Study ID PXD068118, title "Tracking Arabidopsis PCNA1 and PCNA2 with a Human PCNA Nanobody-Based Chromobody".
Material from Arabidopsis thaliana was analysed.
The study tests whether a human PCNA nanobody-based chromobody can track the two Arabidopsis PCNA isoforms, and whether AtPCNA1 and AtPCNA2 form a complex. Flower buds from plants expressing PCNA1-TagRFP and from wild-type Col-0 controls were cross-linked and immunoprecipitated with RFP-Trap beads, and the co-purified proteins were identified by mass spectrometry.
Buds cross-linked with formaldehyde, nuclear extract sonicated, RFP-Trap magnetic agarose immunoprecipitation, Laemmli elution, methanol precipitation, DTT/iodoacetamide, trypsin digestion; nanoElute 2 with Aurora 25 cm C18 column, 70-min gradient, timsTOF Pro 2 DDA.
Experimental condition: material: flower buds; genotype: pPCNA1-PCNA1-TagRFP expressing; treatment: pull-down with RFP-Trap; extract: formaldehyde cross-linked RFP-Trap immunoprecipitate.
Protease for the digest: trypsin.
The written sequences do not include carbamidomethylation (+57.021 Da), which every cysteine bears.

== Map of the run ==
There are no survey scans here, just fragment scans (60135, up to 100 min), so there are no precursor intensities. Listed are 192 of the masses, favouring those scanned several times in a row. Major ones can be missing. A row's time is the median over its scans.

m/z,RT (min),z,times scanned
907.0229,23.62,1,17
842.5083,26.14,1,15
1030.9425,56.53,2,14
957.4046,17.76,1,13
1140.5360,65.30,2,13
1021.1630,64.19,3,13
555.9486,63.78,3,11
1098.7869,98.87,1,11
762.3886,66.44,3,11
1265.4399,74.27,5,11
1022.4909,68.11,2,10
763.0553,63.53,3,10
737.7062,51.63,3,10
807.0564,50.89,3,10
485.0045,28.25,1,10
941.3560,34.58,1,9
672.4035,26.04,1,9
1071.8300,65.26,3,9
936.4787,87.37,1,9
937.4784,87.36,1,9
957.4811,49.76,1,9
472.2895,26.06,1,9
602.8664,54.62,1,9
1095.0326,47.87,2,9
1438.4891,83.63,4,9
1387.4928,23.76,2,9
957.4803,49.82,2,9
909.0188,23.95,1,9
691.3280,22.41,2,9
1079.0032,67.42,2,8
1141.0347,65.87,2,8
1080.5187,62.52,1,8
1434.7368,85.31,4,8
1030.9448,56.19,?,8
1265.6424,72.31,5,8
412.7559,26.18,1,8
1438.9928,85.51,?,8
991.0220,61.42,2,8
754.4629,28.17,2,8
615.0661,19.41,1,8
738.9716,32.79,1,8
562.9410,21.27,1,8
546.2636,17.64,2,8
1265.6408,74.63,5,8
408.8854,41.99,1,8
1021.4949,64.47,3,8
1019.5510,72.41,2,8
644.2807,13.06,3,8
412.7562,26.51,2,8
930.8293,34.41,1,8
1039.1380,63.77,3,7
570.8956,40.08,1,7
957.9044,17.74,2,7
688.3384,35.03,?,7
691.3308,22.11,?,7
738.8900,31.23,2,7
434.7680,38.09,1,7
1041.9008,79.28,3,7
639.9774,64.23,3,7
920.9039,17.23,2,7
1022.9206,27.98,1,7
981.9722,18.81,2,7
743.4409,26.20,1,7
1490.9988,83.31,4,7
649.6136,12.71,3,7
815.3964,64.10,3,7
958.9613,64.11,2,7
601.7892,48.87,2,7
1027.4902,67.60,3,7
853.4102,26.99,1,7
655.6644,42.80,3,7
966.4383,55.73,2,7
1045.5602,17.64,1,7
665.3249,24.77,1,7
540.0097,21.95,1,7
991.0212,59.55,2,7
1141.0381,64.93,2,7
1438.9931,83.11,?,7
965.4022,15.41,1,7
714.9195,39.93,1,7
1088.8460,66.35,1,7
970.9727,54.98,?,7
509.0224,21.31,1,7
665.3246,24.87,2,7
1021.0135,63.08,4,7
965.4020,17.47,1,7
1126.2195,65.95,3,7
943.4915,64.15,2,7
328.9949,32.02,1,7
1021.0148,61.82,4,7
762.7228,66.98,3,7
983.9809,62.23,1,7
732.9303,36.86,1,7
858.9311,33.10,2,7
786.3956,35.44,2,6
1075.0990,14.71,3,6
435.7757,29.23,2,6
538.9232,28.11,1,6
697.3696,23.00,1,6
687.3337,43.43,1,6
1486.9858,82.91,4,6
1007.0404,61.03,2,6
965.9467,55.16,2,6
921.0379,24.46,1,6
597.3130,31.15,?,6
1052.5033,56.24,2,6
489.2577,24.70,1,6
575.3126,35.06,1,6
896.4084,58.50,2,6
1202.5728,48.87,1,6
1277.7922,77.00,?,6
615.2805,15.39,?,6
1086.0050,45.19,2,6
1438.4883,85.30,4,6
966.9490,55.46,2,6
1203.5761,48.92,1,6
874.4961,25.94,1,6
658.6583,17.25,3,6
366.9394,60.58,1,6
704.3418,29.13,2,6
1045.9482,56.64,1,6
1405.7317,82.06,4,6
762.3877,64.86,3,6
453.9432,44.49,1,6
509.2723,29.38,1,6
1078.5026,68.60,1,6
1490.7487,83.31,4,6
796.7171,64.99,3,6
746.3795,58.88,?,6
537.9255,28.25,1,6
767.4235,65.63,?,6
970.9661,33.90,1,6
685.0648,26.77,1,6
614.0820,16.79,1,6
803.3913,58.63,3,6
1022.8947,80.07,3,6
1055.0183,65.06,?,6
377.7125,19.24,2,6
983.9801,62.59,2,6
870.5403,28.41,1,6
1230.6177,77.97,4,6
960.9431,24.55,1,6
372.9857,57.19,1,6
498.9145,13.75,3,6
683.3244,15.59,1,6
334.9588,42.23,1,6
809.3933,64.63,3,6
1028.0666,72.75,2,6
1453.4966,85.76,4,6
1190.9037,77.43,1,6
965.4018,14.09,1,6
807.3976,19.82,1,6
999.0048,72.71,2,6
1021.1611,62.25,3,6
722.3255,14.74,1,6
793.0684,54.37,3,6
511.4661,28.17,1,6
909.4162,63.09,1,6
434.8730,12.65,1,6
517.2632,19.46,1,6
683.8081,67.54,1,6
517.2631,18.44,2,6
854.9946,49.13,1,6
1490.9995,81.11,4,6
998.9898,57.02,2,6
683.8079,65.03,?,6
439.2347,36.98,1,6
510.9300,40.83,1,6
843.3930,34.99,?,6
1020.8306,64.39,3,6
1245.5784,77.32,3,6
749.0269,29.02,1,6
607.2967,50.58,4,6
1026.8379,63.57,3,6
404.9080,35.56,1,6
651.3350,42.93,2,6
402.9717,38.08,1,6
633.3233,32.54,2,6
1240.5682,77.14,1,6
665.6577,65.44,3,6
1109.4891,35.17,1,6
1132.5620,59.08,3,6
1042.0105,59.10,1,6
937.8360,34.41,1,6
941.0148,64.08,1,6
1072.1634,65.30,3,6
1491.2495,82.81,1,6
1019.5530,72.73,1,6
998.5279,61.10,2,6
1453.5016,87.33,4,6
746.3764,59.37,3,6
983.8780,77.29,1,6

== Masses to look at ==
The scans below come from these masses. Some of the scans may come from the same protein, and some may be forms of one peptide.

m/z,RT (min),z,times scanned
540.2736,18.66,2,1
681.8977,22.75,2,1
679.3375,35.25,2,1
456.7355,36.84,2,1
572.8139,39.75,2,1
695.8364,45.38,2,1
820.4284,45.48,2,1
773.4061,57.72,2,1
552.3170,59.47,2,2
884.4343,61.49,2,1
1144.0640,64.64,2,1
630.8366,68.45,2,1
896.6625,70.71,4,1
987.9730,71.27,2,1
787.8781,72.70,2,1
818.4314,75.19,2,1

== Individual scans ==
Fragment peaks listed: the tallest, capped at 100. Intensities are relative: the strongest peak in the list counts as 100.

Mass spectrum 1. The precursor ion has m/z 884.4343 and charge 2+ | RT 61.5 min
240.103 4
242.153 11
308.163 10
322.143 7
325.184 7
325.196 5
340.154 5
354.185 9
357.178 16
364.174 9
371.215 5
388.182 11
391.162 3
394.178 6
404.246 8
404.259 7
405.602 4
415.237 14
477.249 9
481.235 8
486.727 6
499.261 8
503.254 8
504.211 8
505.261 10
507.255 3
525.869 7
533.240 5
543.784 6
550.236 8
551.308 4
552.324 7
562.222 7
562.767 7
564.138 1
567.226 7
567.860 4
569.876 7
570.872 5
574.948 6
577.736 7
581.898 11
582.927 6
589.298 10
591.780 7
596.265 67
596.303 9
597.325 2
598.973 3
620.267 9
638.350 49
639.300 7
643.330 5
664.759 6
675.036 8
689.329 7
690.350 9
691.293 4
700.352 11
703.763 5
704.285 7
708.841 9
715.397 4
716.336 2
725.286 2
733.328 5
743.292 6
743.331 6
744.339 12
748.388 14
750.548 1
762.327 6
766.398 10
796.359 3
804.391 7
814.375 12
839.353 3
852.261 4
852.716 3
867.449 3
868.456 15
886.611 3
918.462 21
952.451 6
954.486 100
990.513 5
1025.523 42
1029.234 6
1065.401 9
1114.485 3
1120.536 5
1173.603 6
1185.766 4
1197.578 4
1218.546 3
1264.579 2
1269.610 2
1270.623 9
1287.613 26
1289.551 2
Assignment: (-17.03)-QQIQDFASTQSFSLGK
Match confidence: secure, 99%
Other candidates: none close
Protein: Replication factor C subunit 5 (RFC5, Q9CAQ8)
Explained peaks: y4 = 404.246; y5 = 551.308; y6 = 638.350; y7 = 766.398; y8 = 867.449; y9 = 954.486; y10 = 1025.523; y12 = 1287.613; b4 = 481.235; b5 = 596.265; b6 = 743.331; b7 = 814.375; y7-H2O = 748.388; y12-H2O = 1269.610; b7-H2O = 796.359; a3 = 325.184; int. ASTQ = 388.182

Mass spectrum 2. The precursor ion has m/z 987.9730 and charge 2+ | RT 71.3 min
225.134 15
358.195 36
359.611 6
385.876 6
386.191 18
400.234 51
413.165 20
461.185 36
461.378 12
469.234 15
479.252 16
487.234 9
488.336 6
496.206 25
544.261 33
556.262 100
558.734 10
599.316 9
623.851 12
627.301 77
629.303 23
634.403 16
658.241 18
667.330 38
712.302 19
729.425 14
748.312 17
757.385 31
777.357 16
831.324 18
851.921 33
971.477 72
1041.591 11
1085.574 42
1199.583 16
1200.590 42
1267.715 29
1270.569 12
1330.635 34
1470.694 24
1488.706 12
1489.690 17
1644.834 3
Assignment: (+42.01)-TELTSAMDIDVDEIQPR
Match confidence: secure, 99%
Other candidates: none close
Protein: Replication factor C subunit 5 (RFC5, Q9CAQ8)
Explained peaks: y3 = 400.234; y6 = 757.385; y8 = 971.477; y10 = 1199.583; y11 = 1330.635; y13 = 1488.706; y15 2+ = 851.921; b3 = 386.191; b4 = 487.234; y13-H2O = 1470.694; b4-H2O = 469.234; b5-H2O = 556.262; b6-H2O = 627.301; a3 = 358.195

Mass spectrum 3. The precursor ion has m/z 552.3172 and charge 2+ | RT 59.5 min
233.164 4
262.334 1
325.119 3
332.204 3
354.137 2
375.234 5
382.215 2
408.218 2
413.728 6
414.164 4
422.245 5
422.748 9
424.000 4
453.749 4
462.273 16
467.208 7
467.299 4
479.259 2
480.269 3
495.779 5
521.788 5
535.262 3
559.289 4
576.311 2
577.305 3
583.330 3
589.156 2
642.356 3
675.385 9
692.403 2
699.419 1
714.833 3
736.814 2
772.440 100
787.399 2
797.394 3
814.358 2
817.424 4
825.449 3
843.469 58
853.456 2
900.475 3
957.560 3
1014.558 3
Assignment: FLAPVNPFAK
Match confidence: secure, 99%
Other candidates: none close
Protein: Probable pectate lyase 8 (At3g07010, Q9M8Z8)
Explained peaks: y4 = 462.273; y5 = 576.311; y6 = 675.385; y7 = 772.440; y8 = 843.469; y8 2+ = 422.245; b6 = 642.356; y5-NH3 = 559.289; y8-NH3 2+ = 413.728; a2 = 233.164

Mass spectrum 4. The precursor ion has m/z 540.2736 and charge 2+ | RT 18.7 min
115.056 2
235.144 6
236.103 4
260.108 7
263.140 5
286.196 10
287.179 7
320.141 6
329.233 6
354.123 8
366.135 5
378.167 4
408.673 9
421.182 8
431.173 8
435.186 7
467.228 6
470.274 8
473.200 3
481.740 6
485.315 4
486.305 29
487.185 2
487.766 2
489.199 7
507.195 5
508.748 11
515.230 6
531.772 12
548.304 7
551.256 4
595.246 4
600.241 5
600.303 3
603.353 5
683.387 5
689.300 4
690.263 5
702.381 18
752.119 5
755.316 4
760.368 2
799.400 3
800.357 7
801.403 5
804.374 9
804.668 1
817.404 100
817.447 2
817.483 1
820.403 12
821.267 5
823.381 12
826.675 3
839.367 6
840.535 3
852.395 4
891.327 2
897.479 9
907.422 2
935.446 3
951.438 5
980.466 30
Assignment: VYDSEPTLR
Match confidence: probable, 95%
Other candidates: none close
Protein: Large ribosomal subunit protein mL46 (Q9MA21)
Explained peaks: y4 = 486.305; y6 = 702.381; y7 = 817.404; y8 = 980.466; b2 = 263.140; b3 = 378.167; y7-H2O = 799.400; a2 = 235.144

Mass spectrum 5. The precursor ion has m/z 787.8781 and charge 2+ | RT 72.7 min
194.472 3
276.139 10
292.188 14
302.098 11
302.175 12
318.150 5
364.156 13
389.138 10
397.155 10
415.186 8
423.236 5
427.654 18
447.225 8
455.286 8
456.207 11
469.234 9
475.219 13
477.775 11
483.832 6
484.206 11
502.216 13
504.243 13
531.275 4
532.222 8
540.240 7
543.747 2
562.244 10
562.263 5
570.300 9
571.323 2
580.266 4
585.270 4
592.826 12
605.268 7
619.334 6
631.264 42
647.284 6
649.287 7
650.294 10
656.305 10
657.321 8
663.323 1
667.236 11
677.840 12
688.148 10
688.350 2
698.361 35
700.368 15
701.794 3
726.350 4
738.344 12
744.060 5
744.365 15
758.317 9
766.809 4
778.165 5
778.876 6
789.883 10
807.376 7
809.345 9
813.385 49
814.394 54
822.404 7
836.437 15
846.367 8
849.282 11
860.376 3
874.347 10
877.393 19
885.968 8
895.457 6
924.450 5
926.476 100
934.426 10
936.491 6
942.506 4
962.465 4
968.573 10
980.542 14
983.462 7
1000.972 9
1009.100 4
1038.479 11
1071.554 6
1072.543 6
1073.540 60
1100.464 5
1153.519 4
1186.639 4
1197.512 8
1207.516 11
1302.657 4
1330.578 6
Assignment: SEGDLFLN(+0.98)GAFFTR
Match confidence: secure, 99%
Other candidates: none close
Protein: Probable pectate lyase 8 (At3g07010, Q9M8Z8) (or a close relative)
Explained peaks: y3 = 423.236; y4 = 570.300; y6 = 698.361; y7 = 813.385; y8 = 926.476; y9 = 1073.540; y10 = 1186.639; y13 2+ = 744.365; b4 = 389.138; b5 = 502.216; b6 = 649.287; b8 = 877.393; b9 = 934.426; b5-H2O = 484.206; b6-H2O = 631.264; b8-NH3 = 860.376; p-H2O 2+ = 778.876; int. EGD = 302.098; int. EGDL = 415.186

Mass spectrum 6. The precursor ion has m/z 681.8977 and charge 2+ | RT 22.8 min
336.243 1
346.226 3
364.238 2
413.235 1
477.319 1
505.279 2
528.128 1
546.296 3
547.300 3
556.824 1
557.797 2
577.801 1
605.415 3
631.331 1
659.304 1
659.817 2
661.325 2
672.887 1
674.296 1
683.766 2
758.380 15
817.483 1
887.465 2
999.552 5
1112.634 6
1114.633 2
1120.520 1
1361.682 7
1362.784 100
Assignment: HLILKPN(+0.98)GSNLR
Match confidence: secure, 99%
Other candidates: none close
Protein: Vegetative storage protein 2 (VSP2, O82122)
Explained peaks: y5 = 546.296; y6 = 661.325; y7 = 758.380; y9 = 999.552; y10 = 1112.634; y10 2+ = 556.824; b3 = 364.238; b4 = 477.319; b5 = 605.415; b7 = 817.483; b3-H2O = 346.226; a3 = 336.243; p-H2O 2+ = 672.887; p = 1362.784

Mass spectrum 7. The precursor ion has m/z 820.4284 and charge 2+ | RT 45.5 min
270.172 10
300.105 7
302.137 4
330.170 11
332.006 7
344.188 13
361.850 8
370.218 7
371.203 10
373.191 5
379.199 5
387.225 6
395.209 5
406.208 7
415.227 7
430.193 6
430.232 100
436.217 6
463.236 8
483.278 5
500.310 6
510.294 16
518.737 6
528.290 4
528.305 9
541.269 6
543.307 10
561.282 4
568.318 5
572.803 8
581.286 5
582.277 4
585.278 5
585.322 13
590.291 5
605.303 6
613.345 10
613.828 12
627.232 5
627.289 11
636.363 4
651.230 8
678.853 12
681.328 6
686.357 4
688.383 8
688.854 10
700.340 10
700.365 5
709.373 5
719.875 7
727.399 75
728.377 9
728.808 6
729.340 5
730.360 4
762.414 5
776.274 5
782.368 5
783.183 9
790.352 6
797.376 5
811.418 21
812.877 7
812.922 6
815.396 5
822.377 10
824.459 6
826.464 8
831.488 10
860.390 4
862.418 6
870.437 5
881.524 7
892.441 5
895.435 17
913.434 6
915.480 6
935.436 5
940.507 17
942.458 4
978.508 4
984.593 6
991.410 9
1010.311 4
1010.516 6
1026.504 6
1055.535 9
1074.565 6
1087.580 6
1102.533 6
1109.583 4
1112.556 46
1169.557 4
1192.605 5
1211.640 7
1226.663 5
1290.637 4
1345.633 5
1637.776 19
Assignment: LATELGDNVPSLPEGK
Match confidence: secure, 99%
Other candidates: none close
Protein: Coatomer subunit alpha-1 (At1g62020, Q94A40)
Explained peaks: y4 = 430.232; y5 = 543.307; y7 = 727.399; y8 = 826.464; y9 = 940.507; y10 = 1055.535; y11 = 1112.556; y14 2+ = 728.377; b5 = 528.305; b6 = 585.322; b7 = 700.340; b10 = 1010.516; b5-H2O = 510.294; b8-NH3 = 797.376; b12-H2O = 1192.605; b13-NH3 = 1290.637; a5 = 500.310; p-H2O 2+ = 811.418

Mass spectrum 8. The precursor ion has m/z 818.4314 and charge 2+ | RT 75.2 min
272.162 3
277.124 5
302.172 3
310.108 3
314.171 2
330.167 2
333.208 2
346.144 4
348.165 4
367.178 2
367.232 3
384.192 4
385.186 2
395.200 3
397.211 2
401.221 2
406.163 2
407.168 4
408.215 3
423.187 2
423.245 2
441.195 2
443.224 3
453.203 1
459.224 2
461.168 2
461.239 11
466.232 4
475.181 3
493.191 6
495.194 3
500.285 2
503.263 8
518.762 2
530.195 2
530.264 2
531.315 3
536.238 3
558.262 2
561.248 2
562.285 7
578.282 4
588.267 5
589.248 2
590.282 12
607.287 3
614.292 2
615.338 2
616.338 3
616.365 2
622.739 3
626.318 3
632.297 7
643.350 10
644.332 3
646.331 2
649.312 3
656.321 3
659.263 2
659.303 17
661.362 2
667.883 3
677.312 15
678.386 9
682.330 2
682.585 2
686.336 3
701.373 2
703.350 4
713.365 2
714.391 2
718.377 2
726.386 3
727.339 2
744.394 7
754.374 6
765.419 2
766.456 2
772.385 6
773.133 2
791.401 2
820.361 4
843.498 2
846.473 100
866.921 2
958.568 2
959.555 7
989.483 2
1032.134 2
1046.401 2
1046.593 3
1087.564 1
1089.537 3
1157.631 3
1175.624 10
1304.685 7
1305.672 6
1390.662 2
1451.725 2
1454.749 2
Assignment: ALFEESIPAFDVLGK
Match confidence: secure, 99%
Other candidates: none close
Protein: Glyoxylate/succinic semialdehyde reductase 1 (GLYR1, Q9LSV0)
Explained peaks: y5 = 531.315; y6 = 678.386; y8 = 846.473; y9 = 959.555; y10 = 1046.593; y11 = 1175.624; y12 = 1304.685; y13 = 1451.725; y13 2+ = 726.386; b4 = 461.239; b5 = 590.282; b6 = 677.312; y6-NH3 = 661.362; y11-H2O = 1157.631; y12-NH3 2+ = 644.332; b4-H2O = 443.224; b6-H2O = 659.303; b7-H2O = 772.385; b10-H2O = 1087.564; a5 = 562.285; int. ESI = 330.167; int. FEE = 406.163; int. FEES = 493.191; int. PAFDV = 530.264; int. PAFDVL = 643.350

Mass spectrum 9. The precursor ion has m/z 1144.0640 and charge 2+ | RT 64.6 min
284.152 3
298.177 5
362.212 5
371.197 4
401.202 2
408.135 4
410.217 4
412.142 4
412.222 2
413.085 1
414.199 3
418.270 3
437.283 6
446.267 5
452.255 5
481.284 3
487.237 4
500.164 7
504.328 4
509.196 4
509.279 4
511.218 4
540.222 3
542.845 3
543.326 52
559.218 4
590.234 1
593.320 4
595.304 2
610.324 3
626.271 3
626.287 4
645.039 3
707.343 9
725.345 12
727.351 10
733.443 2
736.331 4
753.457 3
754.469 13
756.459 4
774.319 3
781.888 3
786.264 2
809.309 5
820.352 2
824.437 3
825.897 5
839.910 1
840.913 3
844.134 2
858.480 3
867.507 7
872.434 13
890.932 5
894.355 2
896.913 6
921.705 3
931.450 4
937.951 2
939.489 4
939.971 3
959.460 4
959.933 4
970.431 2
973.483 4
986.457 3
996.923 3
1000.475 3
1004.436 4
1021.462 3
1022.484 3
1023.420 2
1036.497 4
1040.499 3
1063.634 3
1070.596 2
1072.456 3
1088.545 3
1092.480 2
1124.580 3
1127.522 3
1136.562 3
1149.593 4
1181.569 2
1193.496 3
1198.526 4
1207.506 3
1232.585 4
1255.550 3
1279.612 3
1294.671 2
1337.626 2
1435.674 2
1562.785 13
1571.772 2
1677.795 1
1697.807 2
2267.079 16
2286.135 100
Assignment: FYVVTDPGDDDPVNPIPGTLR
Match confidence: probable, 90%
Other candidates: none close
Protein: Probable pectate lyase 8 (At3g07010, Q9M8Z8)
Explained peaks: y4 = 446.267; y5 = 543.326; y7 = 753.457; y8 = 867.507; y10 = 1063.634; y15 = 1562.785; y15 2+ = 781.888; y16 = 1677.795; b4 = 509.279; b5 = 610.324; b6 = 725.345; b6-H2O = 707.343; a4 = 481.284; int. PGDDD = 500.164

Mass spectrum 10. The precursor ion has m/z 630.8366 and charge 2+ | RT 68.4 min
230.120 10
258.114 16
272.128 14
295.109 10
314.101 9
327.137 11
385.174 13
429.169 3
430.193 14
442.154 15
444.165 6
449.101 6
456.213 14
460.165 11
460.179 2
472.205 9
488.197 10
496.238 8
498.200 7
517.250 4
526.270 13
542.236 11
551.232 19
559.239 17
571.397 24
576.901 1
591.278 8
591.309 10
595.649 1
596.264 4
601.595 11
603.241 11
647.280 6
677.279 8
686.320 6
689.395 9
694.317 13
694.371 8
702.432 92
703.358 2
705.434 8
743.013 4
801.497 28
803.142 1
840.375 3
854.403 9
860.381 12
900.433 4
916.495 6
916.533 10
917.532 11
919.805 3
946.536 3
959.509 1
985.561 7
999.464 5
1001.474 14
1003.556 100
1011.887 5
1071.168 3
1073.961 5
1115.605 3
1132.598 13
Assignment: GAESDVMGLLLR
Match confidence: secure, 99%
Other candidates: none close
Protein: ATP-dependent Clp protease proteolytic subunit 4, chloroplastic (CLPP4, Q94B60)
Explained peaks: y5 = 571.397; y6 = 702.432; y7 = 801.497; y8 = 916.533; y9 = 1003.556; y10 = 1132.598; b5 = 460.165; b6 = 559.239; b9 = 860.381; y9-H2O = 985.561; b5-H2O = 442.154; y8 iso1 = 917.532

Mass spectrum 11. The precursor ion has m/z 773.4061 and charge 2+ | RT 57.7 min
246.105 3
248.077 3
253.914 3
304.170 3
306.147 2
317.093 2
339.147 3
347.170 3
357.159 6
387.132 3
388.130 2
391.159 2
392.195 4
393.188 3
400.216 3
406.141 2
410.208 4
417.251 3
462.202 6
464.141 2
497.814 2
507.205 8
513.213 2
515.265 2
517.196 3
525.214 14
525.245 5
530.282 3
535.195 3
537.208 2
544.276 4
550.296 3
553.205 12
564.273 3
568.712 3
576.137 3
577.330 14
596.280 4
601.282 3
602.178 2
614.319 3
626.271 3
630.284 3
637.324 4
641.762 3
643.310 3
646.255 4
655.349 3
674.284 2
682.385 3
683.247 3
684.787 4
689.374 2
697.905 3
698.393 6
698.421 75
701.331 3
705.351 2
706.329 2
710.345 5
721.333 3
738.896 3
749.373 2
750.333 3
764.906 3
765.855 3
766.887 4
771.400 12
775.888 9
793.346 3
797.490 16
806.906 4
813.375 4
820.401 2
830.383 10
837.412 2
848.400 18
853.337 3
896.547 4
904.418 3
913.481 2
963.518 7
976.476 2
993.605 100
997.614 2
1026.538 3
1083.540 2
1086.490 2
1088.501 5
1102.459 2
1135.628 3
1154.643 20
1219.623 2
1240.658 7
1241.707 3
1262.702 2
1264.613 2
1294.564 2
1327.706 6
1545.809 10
Assignment: AFSSCPVVPLAIER
Match confidence: secure, 99%
Other candidates: none close
Protein: Coatomer subunit alpha-1 (At1g62020, Q94A40)
Explained peaks: y3 = 417.251; y6 = 698.421; y7 = 797.490; y8 = 896.547; y9 = 993.605; y10 2+ = 577.330; y11 = 1240.658; y12 = 1327.706; b3 = 306.147; b5 = 553.205; b8 = 848.400; y3-NH3 = 400.216; y10-H2O = 1135.628; y12-H2O 2+ = 655.349; b5-H2O = 535.195; b8-H2O = 830.383; a5 = 525.214; a8 = 820.401; p-NH3 2+ = 764.906; p = 1545.809; int. CPV = 357.159

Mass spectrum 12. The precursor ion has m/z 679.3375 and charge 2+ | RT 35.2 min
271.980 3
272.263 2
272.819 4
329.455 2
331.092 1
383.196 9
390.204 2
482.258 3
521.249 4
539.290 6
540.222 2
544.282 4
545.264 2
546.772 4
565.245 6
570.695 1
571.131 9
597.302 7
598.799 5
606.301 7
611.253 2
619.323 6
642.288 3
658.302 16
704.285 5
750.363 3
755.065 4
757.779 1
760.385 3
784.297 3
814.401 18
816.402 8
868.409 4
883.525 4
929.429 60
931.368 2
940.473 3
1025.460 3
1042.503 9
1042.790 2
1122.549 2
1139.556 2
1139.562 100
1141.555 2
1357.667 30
Assignment: FAPLDGVHMSQR
Match confidence: secure, 99%
Other candidates: none close
Protein: Replication factor C subunit 5 (RFC5, Q9CAQ8)
Explained peaks: y3 = 390.204; y4 = 521.249; y5 = 658.302; y7 = 814.401; y8 = 929.429; y9 = 1042.503; y10 = 1139.562; b5 = 544.282; y10-NH3 = 1122.549; y11-NH3 2+ = 597.302; p = 1357.667; int. PLDGV = 482.258; int. PLDGVH = 619.323

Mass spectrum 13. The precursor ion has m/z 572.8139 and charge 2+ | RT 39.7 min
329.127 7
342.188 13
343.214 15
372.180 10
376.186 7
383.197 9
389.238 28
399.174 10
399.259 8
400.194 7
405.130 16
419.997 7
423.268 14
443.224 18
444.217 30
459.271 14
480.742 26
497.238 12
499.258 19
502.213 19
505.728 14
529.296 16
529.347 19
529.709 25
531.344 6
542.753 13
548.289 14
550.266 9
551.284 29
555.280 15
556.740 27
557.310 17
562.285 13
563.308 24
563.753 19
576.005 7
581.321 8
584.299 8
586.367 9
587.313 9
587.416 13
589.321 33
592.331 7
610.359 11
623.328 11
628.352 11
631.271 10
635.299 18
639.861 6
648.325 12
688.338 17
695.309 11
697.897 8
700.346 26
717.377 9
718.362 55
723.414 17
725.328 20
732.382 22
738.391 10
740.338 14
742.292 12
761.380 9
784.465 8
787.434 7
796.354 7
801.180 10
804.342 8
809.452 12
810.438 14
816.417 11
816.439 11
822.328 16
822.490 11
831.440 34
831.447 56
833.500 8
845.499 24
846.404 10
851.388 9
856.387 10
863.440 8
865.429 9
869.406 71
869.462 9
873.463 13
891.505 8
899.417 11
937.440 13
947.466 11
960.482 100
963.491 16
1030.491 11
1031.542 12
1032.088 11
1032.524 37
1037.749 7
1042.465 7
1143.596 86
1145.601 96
Assignment: not identified

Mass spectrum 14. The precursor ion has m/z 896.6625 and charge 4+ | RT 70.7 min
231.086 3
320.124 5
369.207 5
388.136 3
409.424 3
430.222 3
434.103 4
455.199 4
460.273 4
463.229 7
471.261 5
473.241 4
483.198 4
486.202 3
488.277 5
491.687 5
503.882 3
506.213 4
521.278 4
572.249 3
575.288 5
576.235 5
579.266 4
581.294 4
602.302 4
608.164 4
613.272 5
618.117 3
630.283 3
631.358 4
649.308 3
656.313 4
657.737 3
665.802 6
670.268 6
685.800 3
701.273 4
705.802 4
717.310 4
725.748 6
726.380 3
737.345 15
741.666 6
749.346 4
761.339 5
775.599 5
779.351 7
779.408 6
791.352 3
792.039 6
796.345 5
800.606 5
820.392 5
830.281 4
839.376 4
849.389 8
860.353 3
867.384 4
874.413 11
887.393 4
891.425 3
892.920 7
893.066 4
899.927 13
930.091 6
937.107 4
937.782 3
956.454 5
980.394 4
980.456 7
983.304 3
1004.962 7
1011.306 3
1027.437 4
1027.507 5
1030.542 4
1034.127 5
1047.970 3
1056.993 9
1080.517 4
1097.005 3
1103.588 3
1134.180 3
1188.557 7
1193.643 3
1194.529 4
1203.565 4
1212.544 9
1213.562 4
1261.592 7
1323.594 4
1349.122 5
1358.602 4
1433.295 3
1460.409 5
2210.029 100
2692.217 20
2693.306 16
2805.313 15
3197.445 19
Assignment: no confident match

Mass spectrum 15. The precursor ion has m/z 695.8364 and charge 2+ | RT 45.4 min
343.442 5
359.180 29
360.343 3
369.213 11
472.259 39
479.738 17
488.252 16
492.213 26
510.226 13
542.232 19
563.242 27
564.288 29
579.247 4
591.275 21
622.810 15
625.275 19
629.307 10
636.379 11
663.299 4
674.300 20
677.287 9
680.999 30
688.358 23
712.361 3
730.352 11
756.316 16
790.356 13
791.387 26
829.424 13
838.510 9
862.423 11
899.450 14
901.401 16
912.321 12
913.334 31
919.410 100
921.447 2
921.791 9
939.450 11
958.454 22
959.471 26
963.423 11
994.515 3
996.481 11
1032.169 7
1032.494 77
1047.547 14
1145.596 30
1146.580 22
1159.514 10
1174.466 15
Assignment: NMILELNASDDR
Match confidence: secure, 99%
Other candidates: none close
Protein: Replication factor C subunit 5 (RFC5, Q9CAQ8)
Explained peaks: y4 = 492.213; y5 = 563.242; y6 = 677.287; y7 = 790.356; y8 = 919.410; y9 = 1032.494; y10 = 1145.596; b3 = 359.180; b4 = 472.259; b8 = 899.450; y8-H2O = 901.401; y10-H2O 2+ = 564.288

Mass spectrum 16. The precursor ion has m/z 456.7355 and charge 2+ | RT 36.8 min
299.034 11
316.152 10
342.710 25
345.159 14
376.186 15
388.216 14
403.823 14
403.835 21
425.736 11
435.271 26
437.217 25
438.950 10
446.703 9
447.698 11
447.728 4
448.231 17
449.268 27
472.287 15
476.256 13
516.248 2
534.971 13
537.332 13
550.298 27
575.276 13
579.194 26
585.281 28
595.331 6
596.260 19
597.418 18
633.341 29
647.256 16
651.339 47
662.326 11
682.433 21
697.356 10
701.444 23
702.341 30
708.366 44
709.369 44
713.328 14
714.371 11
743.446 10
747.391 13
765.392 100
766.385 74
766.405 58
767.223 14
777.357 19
Assignment: FGGTIFDR
Match confidence: secure, 99%
Other candidates: none close
Protein: Glucose-methanol-choline oxidoreductase N-terminal domain-containing protein (At1g12570, A0A178W4G2)
Explained peaks: y3 = 437.217; y4 = 550.298; y5 = 651.339; y6 = 708.366; y7 = 765.392; b5 = 476.256; y5-H2O = 633.341; y7-H2O = 747.391; b4-H2O = 345.159; p-H2O 2+ = 447.728; int. IFD = 376.186

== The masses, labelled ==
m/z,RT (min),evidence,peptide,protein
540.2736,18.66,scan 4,VYDSEPTLR,Large ribosomal subunit protein mL46 (Q9MA21)
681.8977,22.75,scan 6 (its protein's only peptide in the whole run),HLILKPN(+0.98)GSNLR,VSP2 (rests on one peptide)
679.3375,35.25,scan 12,FAPLDGVHMSQR,RFC5
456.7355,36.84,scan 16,FGGTIFDR,Glucose-methanol-choline oxidoreductase N-terminal domain-containing protein (A0A178W4G2)
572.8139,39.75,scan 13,no label,-
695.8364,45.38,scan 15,NMILELNASDDR,RFC5
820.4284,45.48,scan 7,LATELGDNVPSLPEGK,At1g62020
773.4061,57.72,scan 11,AFSSCPVVPLAIER,At1g62020
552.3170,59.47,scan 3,FLAPVNPFAK,At3g07010
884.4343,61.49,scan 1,(-17.03)-QQIQDFASTQSFSLGK,RFC5
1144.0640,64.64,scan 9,FYVVTDPGDDDPVNPIPGTLR,At3g07010
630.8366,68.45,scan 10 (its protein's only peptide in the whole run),GAESDVMGLLLR,CLPP4 (rests on one peptide)
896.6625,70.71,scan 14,no label,-
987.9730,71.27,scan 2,(+42.01)-TELTSAMDIDVDEIQPR,RFC5
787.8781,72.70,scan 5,SEGDLFLN(+0.98)GAFFTR,At3g07010 (or a close relative)
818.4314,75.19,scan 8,ALFEESIPAFDVLGK,GLYR1

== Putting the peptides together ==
- Scans 1, 2, 12 and 15: 4 peptides of Replication factor C subunit 5 (RFC5, Q9CAQ8). These scans cover residues 2-18, 103-114, 121-136 and 194-205 of its 369 residues.
- Scans 3, 5 and 9: 3 peptides of Probable pectate lyase 8 (At3g07010, Q9M8Z8). These scans cover residues 106-126, 333-342 and 362-375 of its 416 residues. 1 of the peptides could also come from a close relative.
- Scans 7 and 11: 2 peptides of Coatomer subunit alpha-1 (At1g62020, Q94A40). These scans cover residues 776-791 and 966-979 of its 1216 residues.